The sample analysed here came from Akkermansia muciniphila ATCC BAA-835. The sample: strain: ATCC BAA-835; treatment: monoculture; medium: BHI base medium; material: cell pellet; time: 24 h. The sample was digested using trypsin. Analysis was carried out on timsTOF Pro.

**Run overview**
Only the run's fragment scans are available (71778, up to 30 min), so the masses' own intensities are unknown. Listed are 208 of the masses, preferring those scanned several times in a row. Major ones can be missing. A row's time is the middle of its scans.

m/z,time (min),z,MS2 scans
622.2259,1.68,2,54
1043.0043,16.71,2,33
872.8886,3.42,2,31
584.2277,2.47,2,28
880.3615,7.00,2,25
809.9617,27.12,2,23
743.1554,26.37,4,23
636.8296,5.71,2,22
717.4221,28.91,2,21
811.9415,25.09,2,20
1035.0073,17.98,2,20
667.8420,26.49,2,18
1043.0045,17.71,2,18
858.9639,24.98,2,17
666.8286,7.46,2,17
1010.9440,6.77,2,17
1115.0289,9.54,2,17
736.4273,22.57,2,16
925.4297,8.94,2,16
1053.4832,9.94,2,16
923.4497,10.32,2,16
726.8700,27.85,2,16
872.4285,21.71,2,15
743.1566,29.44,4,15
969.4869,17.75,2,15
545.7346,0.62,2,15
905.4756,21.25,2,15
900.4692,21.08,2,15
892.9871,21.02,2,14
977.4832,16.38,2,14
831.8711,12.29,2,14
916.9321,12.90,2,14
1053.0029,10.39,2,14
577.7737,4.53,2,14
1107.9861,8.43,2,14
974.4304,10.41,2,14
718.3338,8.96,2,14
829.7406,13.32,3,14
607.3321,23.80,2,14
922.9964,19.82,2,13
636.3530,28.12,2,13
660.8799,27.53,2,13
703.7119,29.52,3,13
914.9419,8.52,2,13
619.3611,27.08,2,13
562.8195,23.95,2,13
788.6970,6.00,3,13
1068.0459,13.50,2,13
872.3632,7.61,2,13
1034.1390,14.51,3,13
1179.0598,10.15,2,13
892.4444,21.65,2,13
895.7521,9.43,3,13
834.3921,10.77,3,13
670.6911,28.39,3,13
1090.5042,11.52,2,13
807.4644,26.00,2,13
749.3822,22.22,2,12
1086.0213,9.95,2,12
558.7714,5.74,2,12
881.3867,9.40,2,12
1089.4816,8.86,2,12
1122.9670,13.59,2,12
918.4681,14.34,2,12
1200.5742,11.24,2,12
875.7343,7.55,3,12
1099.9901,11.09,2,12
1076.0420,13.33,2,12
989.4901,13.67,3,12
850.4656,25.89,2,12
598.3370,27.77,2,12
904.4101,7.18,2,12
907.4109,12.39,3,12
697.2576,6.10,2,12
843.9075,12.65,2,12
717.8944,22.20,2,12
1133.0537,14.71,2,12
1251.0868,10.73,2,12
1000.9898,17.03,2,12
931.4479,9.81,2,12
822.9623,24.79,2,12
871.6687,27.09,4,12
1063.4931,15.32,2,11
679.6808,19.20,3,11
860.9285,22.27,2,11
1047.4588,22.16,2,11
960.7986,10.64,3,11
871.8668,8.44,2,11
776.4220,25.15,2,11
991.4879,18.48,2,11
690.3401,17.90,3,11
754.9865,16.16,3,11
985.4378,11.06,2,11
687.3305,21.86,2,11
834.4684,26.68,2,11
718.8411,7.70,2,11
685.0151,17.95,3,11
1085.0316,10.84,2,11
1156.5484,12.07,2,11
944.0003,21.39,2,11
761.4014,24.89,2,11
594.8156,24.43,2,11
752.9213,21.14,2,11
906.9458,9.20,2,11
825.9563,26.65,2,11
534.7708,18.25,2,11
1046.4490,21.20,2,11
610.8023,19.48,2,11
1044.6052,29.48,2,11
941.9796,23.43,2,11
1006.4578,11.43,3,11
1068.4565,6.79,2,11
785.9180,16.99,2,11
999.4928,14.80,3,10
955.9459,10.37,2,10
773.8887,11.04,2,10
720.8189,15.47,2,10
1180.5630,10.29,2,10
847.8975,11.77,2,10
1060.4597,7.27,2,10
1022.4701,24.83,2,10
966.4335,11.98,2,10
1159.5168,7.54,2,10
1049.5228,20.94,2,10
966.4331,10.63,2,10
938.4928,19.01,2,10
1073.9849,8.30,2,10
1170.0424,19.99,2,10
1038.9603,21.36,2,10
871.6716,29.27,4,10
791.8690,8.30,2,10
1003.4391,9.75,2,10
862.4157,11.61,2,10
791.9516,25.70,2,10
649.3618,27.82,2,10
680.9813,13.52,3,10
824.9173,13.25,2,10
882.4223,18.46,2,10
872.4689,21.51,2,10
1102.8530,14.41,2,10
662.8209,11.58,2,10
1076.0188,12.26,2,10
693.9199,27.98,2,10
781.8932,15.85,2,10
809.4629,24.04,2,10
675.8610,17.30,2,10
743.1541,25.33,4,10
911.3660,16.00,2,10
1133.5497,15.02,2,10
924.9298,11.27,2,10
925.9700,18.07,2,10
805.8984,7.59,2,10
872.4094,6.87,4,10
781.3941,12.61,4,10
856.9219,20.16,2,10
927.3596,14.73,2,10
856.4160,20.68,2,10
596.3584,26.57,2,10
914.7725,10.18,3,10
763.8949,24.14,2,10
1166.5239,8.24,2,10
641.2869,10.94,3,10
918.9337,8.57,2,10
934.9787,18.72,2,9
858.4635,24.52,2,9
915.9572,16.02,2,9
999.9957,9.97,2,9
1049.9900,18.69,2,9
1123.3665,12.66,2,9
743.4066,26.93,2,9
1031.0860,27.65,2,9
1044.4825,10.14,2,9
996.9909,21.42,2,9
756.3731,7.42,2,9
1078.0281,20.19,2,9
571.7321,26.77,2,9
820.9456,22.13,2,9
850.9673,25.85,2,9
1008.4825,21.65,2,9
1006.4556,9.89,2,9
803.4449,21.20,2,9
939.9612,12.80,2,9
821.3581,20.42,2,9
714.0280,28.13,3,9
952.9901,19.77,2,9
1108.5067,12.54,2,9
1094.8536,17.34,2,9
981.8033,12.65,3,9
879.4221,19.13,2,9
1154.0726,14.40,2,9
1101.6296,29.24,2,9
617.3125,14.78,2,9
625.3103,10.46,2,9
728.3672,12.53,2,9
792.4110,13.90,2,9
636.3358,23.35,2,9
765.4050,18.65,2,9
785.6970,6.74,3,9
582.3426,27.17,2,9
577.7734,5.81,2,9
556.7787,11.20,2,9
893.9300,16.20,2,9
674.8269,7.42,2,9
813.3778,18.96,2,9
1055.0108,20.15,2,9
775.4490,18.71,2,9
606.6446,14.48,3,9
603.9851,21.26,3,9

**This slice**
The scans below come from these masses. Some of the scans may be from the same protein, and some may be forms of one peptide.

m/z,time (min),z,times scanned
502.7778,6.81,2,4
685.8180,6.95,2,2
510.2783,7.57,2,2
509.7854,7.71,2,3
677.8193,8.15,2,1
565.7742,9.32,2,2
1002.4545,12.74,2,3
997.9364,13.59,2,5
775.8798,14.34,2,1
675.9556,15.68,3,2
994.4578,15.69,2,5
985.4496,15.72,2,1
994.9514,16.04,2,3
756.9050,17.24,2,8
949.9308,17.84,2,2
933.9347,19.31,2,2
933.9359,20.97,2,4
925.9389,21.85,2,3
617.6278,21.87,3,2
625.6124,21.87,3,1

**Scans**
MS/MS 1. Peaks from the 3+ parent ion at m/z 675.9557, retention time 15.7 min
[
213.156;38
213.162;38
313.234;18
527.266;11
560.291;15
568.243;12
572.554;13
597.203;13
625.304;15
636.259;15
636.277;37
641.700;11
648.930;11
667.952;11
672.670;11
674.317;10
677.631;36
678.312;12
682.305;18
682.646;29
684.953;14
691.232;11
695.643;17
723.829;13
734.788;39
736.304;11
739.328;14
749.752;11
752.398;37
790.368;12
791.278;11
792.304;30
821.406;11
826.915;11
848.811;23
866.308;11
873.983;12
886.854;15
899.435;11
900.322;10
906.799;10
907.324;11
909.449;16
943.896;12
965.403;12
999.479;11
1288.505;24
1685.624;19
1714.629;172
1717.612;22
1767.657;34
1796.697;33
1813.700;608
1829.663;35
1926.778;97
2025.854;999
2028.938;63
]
Interpreted peaks: 213.162 (b2) | 636.277 (y6) | 734.788 (y13++) | 792.304 (y14++) | 848.811 (y15-H2O++) | 1714.629 (y15) | 1796.697 (y16-NH3) | 1813.700 (y16) | 1926.778 (y17) | 2025.854 (p)
Interpretation: VLVMDTEVYSNTGGQC(+57.02)SK with a calcium ion in place of two protons (+37.947 Da); the site is not settled (0.40)
Source protein: Pyruvate flavodoxin/ferredoxin oxidoreductase domain protein (Amuc_0799, B2UQ98), if the peptide is right

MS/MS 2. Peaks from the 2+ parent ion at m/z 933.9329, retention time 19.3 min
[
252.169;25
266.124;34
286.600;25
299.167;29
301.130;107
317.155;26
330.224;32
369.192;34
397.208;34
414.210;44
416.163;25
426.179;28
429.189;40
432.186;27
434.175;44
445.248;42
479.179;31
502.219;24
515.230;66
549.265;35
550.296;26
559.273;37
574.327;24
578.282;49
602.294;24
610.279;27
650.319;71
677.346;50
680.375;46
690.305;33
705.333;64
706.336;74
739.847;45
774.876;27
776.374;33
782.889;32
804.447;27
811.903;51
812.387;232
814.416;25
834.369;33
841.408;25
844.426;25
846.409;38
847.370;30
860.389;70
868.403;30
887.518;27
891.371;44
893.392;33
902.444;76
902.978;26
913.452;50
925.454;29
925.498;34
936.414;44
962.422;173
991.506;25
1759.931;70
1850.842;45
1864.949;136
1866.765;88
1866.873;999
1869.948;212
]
Interpreted peaks: 301.130 (b2) | 414.210 (b3) | 559.273 (y5) | 705.333 (b5) | 774.876 (y15-H2O++) | 776.374 (b14++) | 834.369 (y8) | 891.371 (y9) | 962.422 (y10) | 1866.873 (p)
Interpretation: WNLYQSIAGMGSDKPAE (0.80)

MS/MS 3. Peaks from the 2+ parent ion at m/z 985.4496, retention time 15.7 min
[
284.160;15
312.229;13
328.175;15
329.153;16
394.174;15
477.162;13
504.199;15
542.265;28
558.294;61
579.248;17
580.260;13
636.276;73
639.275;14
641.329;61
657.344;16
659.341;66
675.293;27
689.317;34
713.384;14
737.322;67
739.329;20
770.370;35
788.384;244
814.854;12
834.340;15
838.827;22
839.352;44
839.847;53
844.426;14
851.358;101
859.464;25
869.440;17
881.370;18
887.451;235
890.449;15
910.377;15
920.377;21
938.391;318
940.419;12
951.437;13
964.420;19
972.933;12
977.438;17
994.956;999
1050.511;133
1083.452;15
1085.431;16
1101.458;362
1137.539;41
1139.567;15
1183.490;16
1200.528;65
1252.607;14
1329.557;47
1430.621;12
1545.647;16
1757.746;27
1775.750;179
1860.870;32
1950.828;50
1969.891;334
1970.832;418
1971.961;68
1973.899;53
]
Interpreted peaks: 312.229 (b3) | 394.174 (y3) | 558.294 (b5) | 579.248 (y5) | 636.276 (y6) | 641.329 (b6) | 737.322 (y7) | 770.370 (b7) | 834.340 (y8-NH3) | 851.358 (y8) | 869.440 (b8) | 920.377 (y9-H2O) | 938.391 (y9) | 1083.452 (y10-H2O) | 1101.458 (y10) | 1183.490 (y11-NH3) | 1200.528 (y11) | 1329.557 (y12) | 1757.746 (y16) | 1969.891 (p)
Interpretation: VLVMDT(-18.01)EVYSNTGGQC(+57.02)SK (0.45); alternatively VLVMDTE(-18.01)VYSNTGGQC(+57.02)SK (0.20); alternatively VLVMD(-18.01)TEVYSNTGGQC(+57.02)SK (0.10)
Too few site-determining ions to place the modification firmly.
Source protein: Pyruvate flavodoxin/ferredoxin oxidoreductase domain protein (Amuc_0799, B2UQ98), if the peptide is right

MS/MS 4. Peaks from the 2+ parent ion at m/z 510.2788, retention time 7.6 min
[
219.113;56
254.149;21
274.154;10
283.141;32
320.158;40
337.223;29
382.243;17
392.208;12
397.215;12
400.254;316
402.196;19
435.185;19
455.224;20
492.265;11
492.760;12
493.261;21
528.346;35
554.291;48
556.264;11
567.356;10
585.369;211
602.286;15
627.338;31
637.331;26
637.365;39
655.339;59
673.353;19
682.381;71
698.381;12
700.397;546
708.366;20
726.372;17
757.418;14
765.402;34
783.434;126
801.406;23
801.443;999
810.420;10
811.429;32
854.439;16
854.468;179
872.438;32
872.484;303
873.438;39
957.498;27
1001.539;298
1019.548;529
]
Interpreted peaks: 219.113 (b2) | 254.149 (internal PGV) | 320.158 (b3) | 382.243 (y4-H2O) | 400.254 (y4) | 402.196 (internal TN(+0.98)GK) | 435.185 (b4) | 528.346 (y5) | 585.369 (y6) | 602.286 (b6-H2O) | 700.397 (y7) | 783.434 (y8-H2O) | 801.443 (y8) | 854.468 (y9-H2O) | 872.484 (y9) | 873.438 (b9) | 1019.548 (p)
Interpretation: FATN(+0.98)GKPGVK (0.99)
Source protein: Pyruvate flavodoxin/ferredoxin oxidoreductase domain protein (Amuc_0799, B2UQ98)

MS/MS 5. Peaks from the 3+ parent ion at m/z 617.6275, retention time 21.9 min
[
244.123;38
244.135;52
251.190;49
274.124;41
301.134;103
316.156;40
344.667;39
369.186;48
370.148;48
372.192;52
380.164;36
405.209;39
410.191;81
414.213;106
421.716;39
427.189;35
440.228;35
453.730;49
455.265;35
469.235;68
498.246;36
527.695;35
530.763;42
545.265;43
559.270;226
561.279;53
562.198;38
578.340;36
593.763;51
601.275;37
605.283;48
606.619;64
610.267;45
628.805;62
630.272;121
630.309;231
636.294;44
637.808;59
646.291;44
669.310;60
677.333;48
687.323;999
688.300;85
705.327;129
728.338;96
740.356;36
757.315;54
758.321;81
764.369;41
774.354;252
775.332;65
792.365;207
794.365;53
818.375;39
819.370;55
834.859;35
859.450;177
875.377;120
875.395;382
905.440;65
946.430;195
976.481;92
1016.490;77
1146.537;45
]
Interpreted peaks: 301.134 (b2) | 316.156 (y3) | 414.213 (b3) | 559.270 (y5) | 628.805 (y13-H2O++) | 630.309 (y6) | 637.808 (y13++) | 669.310 (y7-H2O) | 687.323 (y7) | 688.300 (b5-NH3) | 705.327 (b5) | 764.369 (a6) | 774.354 (b6-H2O) | 775.332 (b6-NH3) | 792.365 (b6) | 818.375 (y8) | 875.395 (y9) | 905.440 (b7) | 946.430 (y10) | 976.481 (b8) | 1016.490 (b9-NH3) | 1146.537 (y12)
Interpretation: WNLYQSIAGMGADKPAE (0.99)
Source protein: Pyruvate flavodoxin/ferredoxin oxidoreductase domain protein (Amuc_0799, B2UQ98)

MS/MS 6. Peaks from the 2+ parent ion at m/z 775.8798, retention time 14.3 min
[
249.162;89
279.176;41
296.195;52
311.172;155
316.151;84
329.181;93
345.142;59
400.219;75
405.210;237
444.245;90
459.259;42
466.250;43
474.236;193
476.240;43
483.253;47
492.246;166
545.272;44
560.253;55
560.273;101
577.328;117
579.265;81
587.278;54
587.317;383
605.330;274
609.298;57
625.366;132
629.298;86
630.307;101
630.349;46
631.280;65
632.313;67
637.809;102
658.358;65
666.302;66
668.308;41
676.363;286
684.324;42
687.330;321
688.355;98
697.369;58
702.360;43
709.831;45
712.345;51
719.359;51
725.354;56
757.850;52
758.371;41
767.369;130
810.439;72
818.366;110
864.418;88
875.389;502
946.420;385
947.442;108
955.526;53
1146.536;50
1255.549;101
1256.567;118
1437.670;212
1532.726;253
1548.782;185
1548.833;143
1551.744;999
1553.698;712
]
Compared with scan 5, the neutral mass is about 300.12 Da lighter. Recurring here: scan 5's y3, y6, y7, y8, y9, y10, y12 and y13++. Moved by the same mass: scan 5's b5 to 405.210 (b3 here), b6 to 492.246 (b4 here), b7 to 605.330 (b5 here), b8 to 676.363 (b6 here).
Interpreted peaks: 249.162 (a2) | 311.172 (internal QSI-H2O) | 316.151 (y3) | 329.181 (internal QSI) | 400.219 (internal QSIA) | 405.210 (b3) | 444.245 (y4) | 474.236 (b4-H2O) | 492.246 (b4) | 587.317 (b5-H2O) | 605.330 (b5) | 609.298 (b12-H2O++) | 629.298 (y13-NH3++) | 630.307 (y6) | 637.809 (y13++) | 658.358 (b6-H2O) | 676.363 (b6) | 687.330 (y7) | 702.360 (b14++) | 767.369 (p-NH3++) | 818.366 (y8) | 864.418 (b8) | 875.389 (y9) | 946.420 (y10) | 1146.536 (y12) | 1437.670 (y14)
Interpretation: LYQSIAGMGADKPAE (0.99)
Source protein: Pyruvate flavodoxin/ferredoxin oxidoreductase domain protein (Amuc_0799, B2UQ98)

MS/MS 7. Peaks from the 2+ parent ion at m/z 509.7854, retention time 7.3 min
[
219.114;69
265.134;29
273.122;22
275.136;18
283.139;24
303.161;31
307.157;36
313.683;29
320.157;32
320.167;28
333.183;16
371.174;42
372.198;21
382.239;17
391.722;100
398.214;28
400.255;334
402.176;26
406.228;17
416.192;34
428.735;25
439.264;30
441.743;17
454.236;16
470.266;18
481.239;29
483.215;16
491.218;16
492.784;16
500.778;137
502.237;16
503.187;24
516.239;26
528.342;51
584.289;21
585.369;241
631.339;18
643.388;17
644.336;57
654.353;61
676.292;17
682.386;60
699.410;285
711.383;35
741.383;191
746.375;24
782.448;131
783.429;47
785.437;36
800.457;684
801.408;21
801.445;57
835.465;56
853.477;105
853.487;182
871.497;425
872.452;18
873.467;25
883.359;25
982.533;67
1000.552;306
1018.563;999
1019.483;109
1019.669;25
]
Relative to scan 4, this peptide measures about 0.99 Da lighter. Shared peaks include that scan's b2, b3, y4, y5 and y6. Moved by the same mass: that scan's b9 to 872.452, y7 to 699.410, y8 to 800.457, y9 to 871.497.
Interpreted peaks: 219.114 (b2) | 320.157 (b3) | 382.239 (y4-H2O) | 391.722 (y8-H2O++) | 400.255 (y4) | 416.192 (b4-H2O) | 491.218 (b5) | 500.778 (p-H2O++) | 528.342 (y5) | 585.369 (y6) | 682.386 (y7-NH3) | 699.410 (y7) | 782.448 (y8-H2O) | 783.429 (y8-NH3) | 800.457 (y8) | 853.487 (y9-H2O) | 871.497 (y9) | 872.452 (b9) | 1018.563 (p)
Interpretation: FATNGKPGVK (0.99)
Source protein: Pyruvate flavodoxin/ferredoxin oxidoreductase domain protein (Amuc_0799, B2UQ98)

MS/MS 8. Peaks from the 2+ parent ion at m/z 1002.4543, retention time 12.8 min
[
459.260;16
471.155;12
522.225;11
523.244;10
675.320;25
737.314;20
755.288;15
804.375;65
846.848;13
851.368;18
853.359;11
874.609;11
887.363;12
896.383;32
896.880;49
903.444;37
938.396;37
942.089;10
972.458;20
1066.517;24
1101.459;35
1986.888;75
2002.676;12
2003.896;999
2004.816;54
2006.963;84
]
Interpreted peaks: 459.260 (b4) | 522.225 (y4) | 737.314 (y7) | 804.375 (b7) | 846.848 (y15++) | 851.368 (y8) | 887.363 (y16-H2O++) | 896.383 (y16++) | 896.880 (y16++ isotope) | 903.444 (b8) | 938.396 (y9) | 1066.517 (b9) | 1101.459 (y10) | 2003.896 (p)
Interpretation: VLVM(+15.99)DTEVYSNTGGQC(+57.02)SK (0.99)
Source protein: Pyruvate flavodoxin/ferredoxin oxidoreductase domain protein (Amuc_0799, B2UQ98)

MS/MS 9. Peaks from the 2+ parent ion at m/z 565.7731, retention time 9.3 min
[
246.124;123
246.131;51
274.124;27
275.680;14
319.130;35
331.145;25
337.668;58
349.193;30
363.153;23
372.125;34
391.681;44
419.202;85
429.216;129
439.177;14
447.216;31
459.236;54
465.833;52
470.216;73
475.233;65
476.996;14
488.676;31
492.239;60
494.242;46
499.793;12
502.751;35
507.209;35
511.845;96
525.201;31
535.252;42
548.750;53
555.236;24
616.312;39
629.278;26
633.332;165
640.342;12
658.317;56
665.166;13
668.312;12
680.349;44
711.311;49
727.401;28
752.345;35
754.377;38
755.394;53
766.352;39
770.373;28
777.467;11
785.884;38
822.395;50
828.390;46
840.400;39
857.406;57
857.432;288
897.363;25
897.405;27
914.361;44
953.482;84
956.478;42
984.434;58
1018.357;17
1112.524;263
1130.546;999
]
Interpreted peaks: 246.124 (a2) | 274.124 (b2) | 349.193 (y3) | 391.681 (b7++) | 429.216 (y8++) | 555.236 (b5) | 616.312 (y6-NH3) | 633.332 (y6) | 668.312 (b6) | 840.400 (y8-NH3) | 857.432 (y8) | 953.482 (y9-NH3) | 984.434 (b9) | 1130.546 (p)
Interpretation: C(+57.02)ISHGINMAK (0.98)
Source protein: Pyruvate flavodoxin/ferredoxin oxidoreductase domain protein (Amuc_0799, B2UQ98)

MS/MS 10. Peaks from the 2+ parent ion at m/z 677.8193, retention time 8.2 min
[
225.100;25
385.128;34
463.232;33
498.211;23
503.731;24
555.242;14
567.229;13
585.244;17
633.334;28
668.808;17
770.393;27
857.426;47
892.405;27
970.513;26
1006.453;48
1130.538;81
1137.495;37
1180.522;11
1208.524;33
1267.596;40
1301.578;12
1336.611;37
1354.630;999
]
Relative to scan 9, the neutral mass is about 224.09 Da heavier. Shared peaks include scan 9's y6 and y8. Moved by the same mass, divided by the ion's charge: that scan's b2 to 498.211 (b4 here), b6 to 892.405 (b8 here), b7++ to 503.731 (b9++ here), b9 to 1208.524 (b11 here).
Interpreted peaks: 225.100 (b2) | 385.128 (b3) | 463.232 (y4) | 498.211 (b4) | 503.731 (b9++) | 567.229 (b5-H2O) | 585.244 (b5) | 633.334 (y6) | 668.808 (p-H2O++) | 770.393 (y7) | 857.426 (y8) | 892.405 (b8) | 970.513 (y9) | 1006.453 (b9) | 1130.538 (y10) | 1137.495 (b10) | 1208.524 (b11) | 1267.596 (y11) | 1354.630 (p)
Interpretation: SHC(+57.02)ISHGINMAK (0.99)
Source protein: Pyruvate flavodoxin/ferredoxin oxidoreductase domain protein (Amuc_0799, B2UQ98)

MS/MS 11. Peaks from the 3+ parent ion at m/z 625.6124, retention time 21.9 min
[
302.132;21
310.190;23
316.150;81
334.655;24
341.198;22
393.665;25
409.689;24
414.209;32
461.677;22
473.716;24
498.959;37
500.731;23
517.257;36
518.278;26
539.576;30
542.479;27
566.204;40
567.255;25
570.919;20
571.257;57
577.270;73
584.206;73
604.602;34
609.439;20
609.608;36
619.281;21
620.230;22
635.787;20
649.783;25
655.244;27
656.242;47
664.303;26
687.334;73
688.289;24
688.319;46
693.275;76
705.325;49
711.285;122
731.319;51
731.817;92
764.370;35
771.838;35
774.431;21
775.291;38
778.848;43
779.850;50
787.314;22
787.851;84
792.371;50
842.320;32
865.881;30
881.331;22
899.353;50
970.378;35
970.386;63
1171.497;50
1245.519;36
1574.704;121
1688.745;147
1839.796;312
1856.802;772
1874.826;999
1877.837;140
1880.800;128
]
Compared with scan 5, the neutral mass is about 23.95 Da heavier. Shared peaks include that scan's b3, b5, b6 and y3. Shifted by that mass, divided by the ion's charge: that scan's y7 to 711.285, y8 to 842.320, y9 to 899.353, y10 to 970.386, y13++ to 649.783.
Interpreted peaks: 316.150 (y3) | 414.209 (b3) | 566.204 (y5-NH3) | 577.270 (b4) | 649.783 (y13++) | 687.334 (b5-H2O) | 688.319 (b5-NH3) | 693.275 (y7-H2O) | 705.325 (b5) | 711.285 (y7) | 731.319 (y14++) | 764.370 (a6) | 771.838 (b14-NH3++) | 778.848 (y15-H2O++) | 787.851 (y15++) | 792.371 (b6) | 842.320 (y8) | 881.331 (y9-H2O) | 899.353 (y9) | 970.386 (y10) | 1574.704 (y15) | 1688.745 (y16) | 1874.826 (p)
Interpretation: WNLYQSIAGMGADKPAE + an aluminium ion in place of three protons (+23.958 Da) (site open) (0.90)
Source protein: Pyruvate flavodoxin/ferredoxin oxidoreductase domain protein (Amuc_0799, B2UQ98)

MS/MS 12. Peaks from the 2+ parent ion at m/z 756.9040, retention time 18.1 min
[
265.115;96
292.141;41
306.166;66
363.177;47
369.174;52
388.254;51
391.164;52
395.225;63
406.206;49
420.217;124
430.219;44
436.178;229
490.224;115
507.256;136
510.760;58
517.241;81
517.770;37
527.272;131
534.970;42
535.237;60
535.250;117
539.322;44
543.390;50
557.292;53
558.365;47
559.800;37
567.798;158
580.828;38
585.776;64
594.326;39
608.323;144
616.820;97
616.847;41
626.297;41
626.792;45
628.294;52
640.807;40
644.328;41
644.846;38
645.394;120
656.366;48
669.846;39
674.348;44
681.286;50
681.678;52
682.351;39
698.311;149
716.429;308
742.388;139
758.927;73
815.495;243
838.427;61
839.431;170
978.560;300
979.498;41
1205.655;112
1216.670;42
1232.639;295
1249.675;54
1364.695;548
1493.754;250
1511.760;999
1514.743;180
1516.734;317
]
Interpreted peaks: 265.115 (b2) | 388.254 (y4) | 436.178 (b4) | 507.256 (a5) | 517.241 (b5-H2O) | 535.250 (b5) | 539.322 (y11++) | 558.365 (y6) | 645.394 (y7) | 681.286 (b6-NH3) | 698.311 (b6) | 716.429 (y8) | 815.495 (y9) | 978.560 (y10)
Interpretation: TYGNVYVASVALGAK (0.99)
Source protein: Pyruvate flavodoxin/ferredoxin oxidoreductase domain protein (Amuc_0799, B2UQ98)

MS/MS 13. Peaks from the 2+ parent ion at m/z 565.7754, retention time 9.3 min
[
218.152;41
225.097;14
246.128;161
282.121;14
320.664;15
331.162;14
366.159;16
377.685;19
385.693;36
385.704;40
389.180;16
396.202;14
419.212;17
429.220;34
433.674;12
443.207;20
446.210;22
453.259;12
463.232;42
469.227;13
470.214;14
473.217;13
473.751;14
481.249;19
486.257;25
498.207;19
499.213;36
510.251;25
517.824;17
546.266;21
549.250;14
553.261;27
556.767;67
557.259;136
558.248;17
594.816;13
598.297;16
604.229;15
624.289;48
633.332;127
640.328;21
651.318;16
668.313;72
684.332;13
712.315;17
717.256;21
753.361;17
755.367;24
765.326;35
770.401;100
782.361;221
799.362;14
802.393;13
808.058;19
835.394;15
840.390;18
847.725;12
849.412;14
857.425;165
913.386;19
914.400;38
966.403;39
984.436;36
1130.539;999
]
Same precursor as scan 9 and at about the same time. The peaks in common include that scan's b6, b9, y6, y8 and y8++.
Interpreted peaks: 218.152 (y2) | 225.097 (internal SH) | 246.128 (a2) | 282.121 (internal SHG) | 385.704 (y7++) | 429.220 (y8++) | 446.210 (y4-NH3) | 463.232 (y4) | 470.214 (a4) | 498.207 (b4) | 556.767 (p-H2O++) | 557.259 (p-NH3++) | 633.332 (y6) | 668.313 (b6) | 753.361 (y7-NH3) | 765.326 (b7-NH3) | 770.401 (y7) | 782.361 (b7) | 840.390 (y8-NH3) | 857.425 (y8) | 913.386 (b8) | 984.436 (b9) | 1130.539 (p)
Interpretation: C(+57.02)ISHGINMAK (0.99)
Source protein: Pyruvate flavodoxin/ferredoxin oxidoreductase domain protein (Amuc_0799, B2UQ98)

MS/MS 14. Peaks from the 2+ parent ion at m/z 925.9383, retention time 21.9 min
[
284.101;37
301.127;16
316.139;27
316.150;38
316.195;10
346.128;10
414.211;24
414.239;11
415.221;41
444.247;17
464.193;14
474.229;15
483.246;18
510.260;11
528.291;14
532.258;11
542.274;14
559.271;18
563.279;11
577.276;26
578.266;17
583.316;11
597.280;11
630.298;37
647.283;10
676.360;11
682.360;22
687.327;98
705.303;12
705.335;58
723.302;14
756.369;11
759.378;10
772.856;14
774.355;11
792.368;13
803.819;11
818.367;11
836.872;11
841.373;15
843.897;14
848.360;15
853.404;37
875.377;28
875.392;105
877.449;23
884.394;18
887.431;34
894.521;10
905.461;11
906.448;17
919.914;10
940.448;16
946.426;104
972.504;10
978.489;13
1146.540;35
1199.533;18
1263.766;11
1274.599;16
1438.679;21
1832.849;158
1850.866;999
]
The same neutral mass as scan 5, at another charge and at about the same time. The peaks in common include that scan's y3, y5, y6, y7, y8, y9, y10 and y12.
Interpreted peaks: 284.101 (b2-NH3) | 301.127 (b2) | 316.150 (y3) | 414.211 (b3) | 444.247 (y4) | 559.271 (y5) | 577.276 (b4) | 630.298 (y6) | 687.327 (y7) | 705.335 (b5) | 774.355 (b6-H2O) | 792.368 (b6) | 818.367 (y8) | 843.897 (b16-NH3++) | 875.392 (y9) | 877.449 (a7) | 887.431 (b7-H2O) | 905.461 (b7) | 946.426 (y10) | 1146.540 (y12) | 1274.599 (y13) | 1850.866 (p)
Interpretation: WNLYQSIAGMGADKPAE (0.99)
Source protein: Pyruvate flavodoxin/ferredoxin oxidoreductase domain protein (Amuc_0799, B2UQ98)

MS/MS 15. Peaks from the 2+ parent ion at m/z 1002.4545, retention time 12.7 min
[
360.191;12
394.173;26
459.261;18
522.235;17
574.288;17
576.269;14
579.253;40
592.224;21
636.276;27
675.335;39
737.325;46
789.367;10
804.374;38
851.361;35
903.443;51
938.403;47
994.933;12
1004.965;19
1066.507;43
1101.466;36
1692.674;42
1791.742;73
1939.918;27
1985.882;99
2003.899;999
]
Same precursor as scan 8 and at about the same time. Recurring here: scan 8's b7, b8, b9, y4, y7, y8, y9 and y10.
Interpreted peaks: 360.191 (internal LVM(+15.99)) | 394.173 (y3) | 459.261 (b4) | 522.235 (y4) | 574.288 (b5) | 579.253 (y5) | 636.276 (y6) | 675.335 (b6) | 737.325 (y7) | 804.374 (b7) | 851.361 (y8) | 903.443 (b8) | 938.403 (y9) | 1066.507 (b9) | 1101.466 (y10) | 1692.674 (y15) | 1791.742 (y16) | 2003.899 (p)
Interpretation: VLVM(+15.99)DTEVYSNTGGQC(+57.02)SK (0.99)
Source protein: Pyruvate flavodoxin/ferredoxin oxidoreductase domain protein (Amuc_0799, B2UQ98)

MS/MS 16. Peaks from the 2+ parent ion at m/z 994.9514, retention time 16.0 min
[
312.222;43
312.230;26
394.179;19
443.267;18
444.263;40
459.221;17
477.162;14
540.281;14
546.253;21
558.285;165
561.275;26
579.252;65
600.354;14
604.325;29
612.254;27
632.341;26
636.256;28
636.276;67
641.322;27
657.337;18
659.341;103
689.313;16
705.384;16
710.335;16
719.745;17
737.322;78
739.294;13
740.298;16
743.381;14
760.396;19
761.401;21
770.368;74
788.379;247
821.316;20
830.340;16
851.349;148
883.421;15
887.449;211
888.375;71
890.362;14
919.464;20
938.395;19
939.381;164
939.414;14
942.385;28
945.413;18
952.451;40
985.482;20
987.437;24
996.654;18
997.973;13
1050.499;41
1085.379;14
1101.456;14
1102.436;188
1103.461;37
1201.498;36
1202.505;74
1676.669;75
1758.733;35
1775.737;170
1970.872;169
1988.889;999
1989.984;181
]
Relative to scan 15, this peptide measures about 15.01 Da lighter. The peaks in common include that scan's y3, y5, y6 and y7.
Interpreted peaks: 312.230 (b3) | 394.179 (y3) | 443.267 (b4) | 477.162 (internal MDTE) | 540.281 (b5-H2O) | 558.285 (b5) | 579.252 (y5) | 636.276 (y6) | 641.322 (b6-H2O) | 659.341 (b6) | 737.322 (y7) | 770.368 (b7-H2O) | 788.379 (b7) | 830.340 (y15-H2O++) | 887.449 (b8) | 939.381 (y9) | 945.413 (y17++) | 1050.499 (b9) | 1102.436 (y10) | 1201.498 (y11) | 1758.733 (y16-H2O) | 1988.889 (p)
Interpretation: VLVMDTEVYSN(+0.98)TGGQC(+57.02)SK (0.75); alternatively VLVMDTEVYSNTGGQC(+57.02)SK picked at isotope +1 (0.25)
The 1 Da shift has two readings: isotope or deamidation.
Source protein: Pyruvate flavodoxin/ferredoxin oxidoreductase domain protein (Amuc_0799, B2UQ98)

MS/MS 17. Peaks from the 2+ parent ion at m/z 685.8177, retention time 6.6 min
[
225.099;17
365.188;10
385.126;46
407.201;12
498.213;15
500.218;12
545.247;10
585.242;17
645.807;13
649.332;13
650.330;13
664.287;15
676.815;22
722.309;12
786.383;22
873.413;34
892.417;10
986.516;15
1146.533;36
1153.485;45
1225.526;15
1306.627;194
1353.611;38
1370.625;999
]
Compared with scan 10, the neutral mass is about 16.00 Da heavier. The peaks in common include that scan's b2, b3, b4, b5 and b8. Shifted by that mass: scan 10's b10 to 1153.485, y6 to 649.332, y7 to 786.383, y8 to 873.413, y9 to 986.516.
Interpreted peaks: 225.099 (b2) | 365.188 (y3) | 385.126 (b3) | 498.213 (b4) | 585.242 (b5) | 649.332 (y6) | 676.815 (p-H2O++) | 722.309 (b6) | 786.383 (y7) | 873.413 (y8) | 892.417 (b8) | 986.516 (y9) | 1146.533 (y10) | 1153.485 (b10) | 1370.625 (p)
Interpretation: SHC(+57.02)ISHGINM(+15.99)AK (0.99)
Source protein: Pyruvate flavodoxin/ferredoxin oxidoreductase domain protein (Amuc_0799, B2UQ98)

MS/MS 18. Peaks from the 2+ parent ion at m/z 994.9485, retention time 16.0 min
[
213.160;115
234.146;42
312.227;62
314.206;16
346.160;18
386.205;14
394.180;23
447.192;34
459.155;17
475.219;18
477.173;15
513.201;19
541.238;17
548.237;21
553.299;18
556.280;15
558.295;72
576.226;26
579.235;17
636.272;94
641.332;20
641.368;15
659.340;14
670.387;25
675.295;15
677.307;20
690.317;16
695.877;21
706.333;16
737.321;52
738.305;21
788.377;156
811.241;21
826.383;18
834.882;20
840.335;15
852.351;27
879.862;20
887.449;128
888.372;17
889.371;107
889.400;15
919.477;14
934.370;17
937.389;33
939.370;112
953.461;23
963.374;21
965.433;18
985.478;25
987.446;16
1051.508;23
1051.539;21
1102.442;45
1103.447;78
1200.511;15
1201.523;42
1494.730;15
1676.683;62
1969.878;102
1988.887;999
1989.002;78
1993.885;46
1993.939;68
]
Relative to scan 15, this peptide measures about 15.01 Da lighter. Shared peaks include that scan's y3, y6 and y7.
Interpreted peaks: 213.160 (b2) | 234.146 (y2) | 312.227 (b3) | 394.180 (y3) | 447.192 (internal VMDT) | 558.295 (b5) | 636.272 (y6) | 641.332 (b6-H2O) | 659.340 (b6) | 737.321 (y7) | 788.377 (b7) | 852.351 (y8) | 879.862 (y16-H2O++) | 887.449 (b8) | 939.370 (y9) | 1102.442 (y10) | 1201.523 (y11) | 1988.887 (p)
Interpretation: VLVMDTEVYSN(+0.98)TGGQC(+57.02)SK (0.98)
Source protein: Pyruvate flavodoxin/ferredoxin oxidoreductase domain protein (Amuc_0799, B2UQ98)

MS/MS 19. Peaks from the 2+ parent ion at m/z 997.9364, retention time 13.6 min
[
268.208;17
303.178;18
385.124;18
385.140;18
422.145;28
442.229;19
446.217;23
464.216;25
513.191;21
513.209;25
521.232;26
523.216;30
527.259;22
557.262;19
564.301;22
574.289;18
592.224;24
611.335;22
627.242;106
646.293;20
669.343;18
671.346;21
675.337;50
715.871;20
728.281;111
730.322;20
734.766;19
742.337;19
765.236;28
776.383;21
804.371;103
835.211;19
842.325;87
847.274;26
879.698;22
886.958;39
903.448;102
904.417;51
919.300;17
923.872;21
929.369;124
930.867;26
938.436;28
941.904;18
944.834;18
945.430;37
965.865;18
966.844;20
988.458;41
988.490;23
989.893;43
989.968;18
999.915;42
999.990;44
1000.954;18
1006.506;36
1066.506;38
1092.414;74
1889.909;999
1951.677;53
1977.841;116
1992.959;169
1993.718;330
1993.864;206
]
Compared with scan 8, the neutral mass is about 9.04 Da lighter. Recurring here: that scan's b7, b8 and b9. Moved by the same mass: that scan's y4 to 513.191, y7 to 728.281, y8 to 842.325, y9 to 929.369, y10 to 1092.414.
Interpreted peaks: 385.140 (y3) | 513.191 (y4) | 574.289 (b5) | 611.335 (b6-CH4SO) | 627.242 (y6) | 675.337 (b6) | 728.281 (y7) | 776.383 (a7) | 804.371 (b7) | 842.325 (y8) | 903.448 (b8) | 929.369 (y9) | 1066.506 (b9) | 1092.414 (y10)
Interpretation: VLVM(+15.99)DTEVYSNTGGQC(+47.98)SK (0.75)
Source protein: Pyruvate flavodoxin/ferredoxin oxidoreductase domain protein (Amuc_0799, B2UQ98), if the peptide is right

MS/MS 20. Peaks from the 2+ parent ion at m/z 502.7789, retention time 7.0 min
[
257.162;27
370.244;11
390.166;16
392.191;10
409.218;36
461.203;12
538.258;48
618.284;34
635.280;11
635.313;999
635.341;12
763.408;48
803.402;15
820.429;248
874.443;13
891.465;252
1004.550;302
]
Interpreted peaks: 257.162 (internal AGK) | 370.244 (b4) | 390.166 (internal PEY) | 392.191 (y3-NH3) | 409.218 (y3) | 461.203 (internal PEYA) | 538.258 (y4) | 618.284 (y5-NH3) | 635.313 (y5) | 763.408 (y6) | 803.402 (y7-NH3) | 820.429 (y7) | 874.443 (y8-NH3) | 891.465 (y8) | 1004.550 (p)
Interpretation: IAGKPEYAR (0.99)
Source protein: Pyruvate flavodoxin/ferredoxin oxidoreductase domain protein (Amuc_0799, B2UQ98)

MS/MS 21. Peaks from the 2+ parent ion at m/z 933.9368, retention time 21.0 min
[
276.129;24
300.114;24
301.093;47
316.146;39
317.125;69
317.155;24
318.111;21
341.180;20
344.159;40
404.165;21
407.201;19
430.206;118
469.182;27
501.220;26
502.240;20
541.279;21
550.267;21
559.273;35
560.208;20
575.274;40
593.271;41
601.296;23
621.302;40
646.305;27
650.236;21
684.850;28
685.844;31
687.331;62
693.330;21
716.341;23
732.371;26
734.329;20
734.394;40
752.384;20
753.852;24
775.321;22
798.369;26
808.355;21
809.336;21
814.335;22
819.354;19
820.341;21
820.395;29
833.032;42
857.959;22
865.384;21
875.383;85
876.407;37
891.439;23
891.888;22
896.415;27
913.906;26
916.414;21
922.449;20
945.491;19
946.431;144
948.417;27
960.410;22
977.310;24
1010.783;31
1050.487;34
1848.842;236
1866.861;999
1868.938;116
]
Compared with scan 14, this peptide measures about 16.00 Da heavier. Shared peaks include scan 14's y3, y5, y7, y9 and y10. Shifted by that mass: scan 14's b2 to 317.125, b3 to 430.206, b4 to 593.271, b6 to 808.355.
Interpreted peaks: 316.146 (y3) | 317.125 (b2) | 430.206 (b3) | 559.273 (y5) | 593.271 (b4) | 687.331 (y7) | 808.355 (b6) | 875.383 (y9) | 946.431 (y10) | 1866.861 (p)
Interpretation: W(+15.99)NLYQSIAGMGADKPAE (0.75)
Source protein: Pyruvate flavodoxin/ferredoxin oxidoreductase domain protein (Amuc_0799, B2UQ98), if the peptide is right

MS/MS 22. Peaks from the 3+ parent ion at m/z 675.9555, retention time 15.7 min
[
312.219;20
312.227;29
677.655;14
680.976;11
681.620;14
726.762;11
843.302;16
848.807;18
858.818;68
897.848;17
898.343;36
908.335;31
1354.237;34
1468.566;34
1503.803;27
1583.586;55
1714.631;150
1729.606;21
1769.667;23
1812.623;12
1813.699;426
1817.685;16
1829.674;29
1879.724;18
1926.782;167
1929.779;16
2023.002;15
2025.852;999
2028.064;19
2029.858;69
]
Interpreted peaks: 312.227 (b3) | 848.807 (y15-H2O++) | 898.343 (y16-H2O++) | 1468.566 (y13) | 1583.586 (y14) | 1714.631 (y15) | 1813.699 (y16) | 1926.782 (y17) | 2025.852 (p)
Interpretation: VLVMDTEVYSNTGGQC(+57.02)SK with a calcium ion in place of two protons (+37.947 Da) (unlocalised) (0.40)
Source protein: Pyruvate flavodoxin/ferredoxin oxidoreductase domain protein (Amuc_0799, B2UQ98), if the peptide is right

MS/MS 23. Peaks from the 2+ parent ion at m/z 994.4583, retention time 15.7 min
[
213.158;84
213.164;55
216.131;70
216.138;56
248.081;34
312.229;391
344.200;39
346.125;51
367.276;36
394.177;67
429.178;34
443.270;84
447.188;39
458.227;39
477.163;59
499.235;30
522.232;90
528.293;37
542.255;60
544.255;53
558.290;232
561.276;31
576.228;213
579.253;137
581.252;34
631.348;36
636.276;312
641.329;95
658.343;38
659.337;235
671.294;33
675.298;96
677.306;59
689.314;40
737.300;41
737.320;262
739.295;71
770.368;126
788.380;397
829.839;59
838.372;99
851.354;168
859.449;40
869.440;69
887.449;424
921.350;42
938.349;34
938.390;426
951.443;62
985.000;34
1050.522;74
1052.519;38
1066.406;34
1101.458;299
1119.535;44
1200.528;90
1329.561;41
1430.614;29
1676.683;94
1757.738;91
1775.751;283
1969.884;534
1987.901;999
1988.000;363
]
Compared with scan 18, the neutral mass is about 0.98 Da lighter. The peaks in common include that scan's b3, b5, b6, b7, b8, y3, y6 and y7. Moved by the same mass: scan 18's y8 to 851.354, y9 to 938.390, y10 to 1101.458, y11 to 1200.528.
Interpreted peaks: 213.158 (b2) | 216.131 (y2-H2O) | 312.229 (b3) | 344.200 (internal LVM) | 346.125 (internal DTE) | 394.177 (y3) | 443.270 (b4) | 447.188 (internal VMDT) | 477.163 (internal MDTE) | 522.232 (y4) | 558.290 (b5) | 579.253 (y5) | 631.348 (a6) | 636.276 (y6) | 641.329 (b6-H2O) | 659.337 (b6) | 737.320 (y7) | 770.368 (b7-H2O) | 788.380 (b7) | 829.839 (y15-H2O++) | 851.354 (y8) | 869.440 (b8-H2O) | 887.449 (b8) | 938.390 (y9) | 1050.522 (b9) | 1101.458 (y10) | 1119.535 (b10-H2O) | 1200.528 (y11) | 1329.561 (y12) | 1430.614 (y13) | 1676.683 (y15) | 1757.738 (y16-H2O) | 1775.751 (y16) | 1987.901 (p)
Interpretation: VLVMDTEVYSNTGGQC(+57.02)SK (0.99)
Source protein: Pyruvate flavodoxin/ferredoxin oxidoreductase domain protein (Amuc_0799, B2UQ98)

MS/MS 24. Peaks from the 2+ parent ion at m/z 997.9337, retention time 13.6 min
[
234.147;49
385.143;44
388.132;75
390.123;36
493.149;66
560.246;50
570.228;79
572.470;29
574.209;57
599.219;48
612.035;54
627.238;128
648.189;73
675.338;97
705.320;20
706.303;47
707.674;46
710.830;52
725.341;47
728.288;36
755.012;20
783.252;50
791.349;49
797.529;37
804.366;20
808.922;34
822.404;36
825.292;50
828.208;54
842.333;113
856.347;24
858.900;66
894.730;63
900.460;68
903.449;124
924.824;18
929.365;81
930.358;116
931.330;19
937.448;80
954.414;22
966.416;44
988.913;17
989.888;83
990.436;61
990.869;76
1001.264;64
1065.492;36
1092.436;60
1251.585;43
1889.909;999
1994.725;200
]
Relative to scan 8, the neutral mass is about 9.04 Da lighter. Recurring here: scan 8's b7 and b8. Shifted by that mass: scan 8's y7 to 728.288, y8 to 842.333, y9 to 929.365, y10 to 1092.436.
Interpreted peaks: 234.147 (y2) | 385.143 (y3) | 570.228 (y5) | 627.238 (y6) | 675.338 (b6) | 728.288 (y7) | 804.366 (b7) | 825.292 (y8-NH3) | 842.333 (y8) | 903.449 (b8) | 929.365 (y9) | 1092.436 (y10)
Interpretation: VLVM(+15.99)DTEVYSNTGGQC(+47.98)SK (0.85)
Source protein: Pyruvate flavodoxin/ferredoxin oxidoreductase domain protein (Amuc_0799, B2UQ98)

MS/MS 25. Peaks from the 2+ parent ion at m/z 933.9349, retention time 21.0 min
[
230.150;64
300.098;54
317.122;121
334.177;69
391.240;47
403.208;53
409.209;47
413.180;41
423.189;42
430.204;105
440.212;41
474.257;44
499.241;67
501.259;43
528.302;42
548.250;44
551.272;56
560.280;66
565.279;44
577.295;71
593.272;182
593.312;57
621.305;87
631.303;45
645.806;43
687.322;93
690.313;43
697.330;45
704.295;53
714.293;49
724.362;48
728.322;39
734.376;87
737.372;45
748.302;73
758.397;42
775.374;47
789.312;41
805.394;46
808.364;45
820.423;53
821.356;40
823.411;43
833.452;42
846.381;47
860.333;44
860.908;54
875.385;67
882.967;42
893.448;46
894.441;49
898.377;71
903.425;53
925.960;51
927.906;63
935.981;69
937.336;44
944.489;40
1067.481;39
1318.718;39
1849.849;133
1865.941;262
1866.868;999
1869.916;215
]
Interpreted peaks: 300.098 (b2-NH3) | 317.122 (b2) | 413.180 (b3-NH3) | 430.204 (b3) | 593.272 (b4) | 687.322 (y7) | 704.295 (b5-NH3) | 808.364 (b6) | 875.385 (y9) | 903.425 (b7-H2O)
Interpretation: W(+15.99)NLYQSIAGMGADKPAE (0.40)
Source protein: Pyruvate flavodoxin/ferredoxin oxidoreductase domain protein (Amuc_0799, B2UQ98), if the peptide is right

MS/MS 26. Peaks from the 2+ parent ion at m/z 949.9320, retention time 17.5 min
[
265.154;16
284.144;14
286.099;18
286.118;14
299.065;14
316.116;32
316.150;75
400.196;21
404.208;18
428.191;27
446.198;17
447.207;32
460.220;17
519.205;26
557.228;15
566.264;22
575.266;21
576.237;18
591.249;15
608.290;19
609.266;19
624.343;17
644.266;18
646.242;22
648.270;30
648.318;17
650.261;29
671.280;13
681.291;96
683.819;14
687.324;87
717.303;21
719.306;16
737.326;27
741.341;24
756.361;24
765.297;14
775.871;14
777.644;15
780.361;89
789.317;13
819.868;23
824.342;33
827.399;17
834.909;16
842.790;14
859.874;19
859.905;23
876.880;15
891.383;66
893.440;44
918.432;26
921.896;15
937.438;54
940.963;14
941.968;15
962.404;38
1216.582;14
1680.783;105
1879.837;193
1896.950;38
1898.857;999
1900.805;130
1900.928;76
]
Interpreted peaks: 316.150 (y3) | 428.191 (b3-H2O) | 446.198 (b3) | 591.249 (b4-H2O) | 609.266 (b4) | 687.324 (y7) | 719.306 (b5-H2O) | 737.326 (b5) | 824.342 (b6) | 891.383 (y9) | 937.438 (b7) | 1680.783 (b15) | 1898.857 (p)
Interpretation: W(+31.99)NLYQSIAGM(+15.99)GADKPAE (0.90)
Source protein: Pyruvate flavodoxin/ferredoxin oxidoreductase domain protein (Amuc_0799, B2UQ98)

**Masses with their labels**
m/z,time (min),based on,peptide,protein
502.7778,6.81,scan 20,IAGKPEYAR,Pyruvate flavodoxin/ferredoxin oxidoreductase domain protein (B2UQ98)
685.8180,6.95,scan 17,SHC(+57.02)ISHGINM(+15.99)AK,Pyruvate flavodoxin/ferredoxin oxidoreductase domain protein (B2UQ98)
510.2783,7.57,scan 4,FATN(+0.98)GKPGVK,Pyruvate flavodoxin/ferredoxin oxidoreductase domain protein (B2UQ98)
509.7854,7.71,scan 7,FATNGKPGVK,Pyruvate flavodoxin/ferredoxin oxidoreductase domain protein (B2UQ98)
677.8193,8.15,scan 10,SHC(+57.02)ISHGINMAK,Pyruvate flavodoxin/ferredoxin oxidoreductase domain protein (B2UQ98)
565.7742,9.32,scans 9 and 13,C(+57.02)ISHGINMAK,Pyruvate flavodoxin/ferredoxin oxidoreductase domain protein (B2UQ98)
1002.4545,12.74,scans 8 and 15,VLVM(+15.99)DTEVYSNTGGQC(+57.02)SK,Pyruvate flavodoxin/ferredoxin oxidoreductase domain protein (B2UQ98)
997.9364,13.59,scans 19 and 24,VLVM(+15.99)DTEVYSNTGGQC(+47.98)SK,Pyruvate flavodoxin/ferredoxin oxidoreductase domain protein (B2UQ98)
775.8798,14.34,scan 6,LYQSIAGMGADKPAE,Pyruvate flavodoxin/ferredoxin oxidoreductase domain protein (B2UQ98)
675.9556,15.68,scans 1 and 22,"VLVMDTEVYSNTGGQC(+57.02)SK and a calcium ion in place of two protons (+37.947 Da), position not fixed by the fragments (only a guess)","Pyruvate flavodoxin/ferredoxin oxidoreductase domain protein (B2UQ98), if the peptide is right"
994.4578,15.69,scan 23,VLVMDTEVYSNTGGQC(+57.02)SK,Pyruvate flavodoxin/ferredoxin oxidoreductase domain protein (B2UQ98)
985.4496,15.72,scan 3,VLVMDT(-18.01)EVYSNTGGQC(+57.02)SK (only a guess),"Pyruvate flavodoxin/ferredoxin oxidoreductase domain protein (B2UQ98), if the peptide is right"
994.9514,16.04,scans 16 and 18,VLVMDTEVYSN(+0.98)TGGQC(+57.02)SK,Pyruvate flavodoxin/ferredoxin oxidoreductase domain protein (B2UQ98)
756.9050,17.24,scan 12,TYGNVYVASVALGAK,Pyruvate flavodoxin/ferredoxin oxidoreductase domain protein (B2UQ98)
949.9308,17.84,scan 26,W(+31.99)NLYQSIAGM(+15.99)GADKPAE,Pyruvate flavodoxin/ferredoxin oxidoreductase domain protein (B2UQ98)
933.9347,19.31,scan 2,WNLYQSIAGMGSDKPAE (uncertain),-
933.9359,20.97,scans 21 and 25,W(+15.99)NLYQSIAGMGADKPAE (uncertain),"Pyruvate flavodoxin/ferredoxin oxidoreductase domain protein (B2UQ98), if the peptide is right"
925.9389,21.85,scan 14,WNLYQSIAGMGADKPAE,Pyruvate flavodoxin/ferredoxin oxidoreductase domain protein (B2UQ98)
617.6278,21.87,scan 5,WNLYQSIAGMGADKPAE,Pyruvate flavodoxin/ferredoxin oxidoreductase domain protein (B2UQ98)
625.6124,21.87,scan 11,WNLYQSIAGMGADKPAE with an aluminium ion in place of three protons (+23.958 Da); the site is not settled,Pyruvate flavodoxin/ferredoxin oxidoreductase domain protein (B2UQ98)

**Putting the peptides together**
- Scans 4, 5, 6, 7, 8, 9, 10, 11, 12, 13, 14, 15, 16, 17, 18, 20, 23, 24 and 26: 8 peptides of Pyruvate flavodoxin/ferredoxin oxidoreductase domain protein (Amuc_0799, B2UQ98). These scans cover residues 954-962, 1004-1021, 1031-1040, 1049-1063, 1087-1098 and 1176-1192 of its 1192 residues. Scans 1, 3, 19, 21, 22 and 25 may belong here too.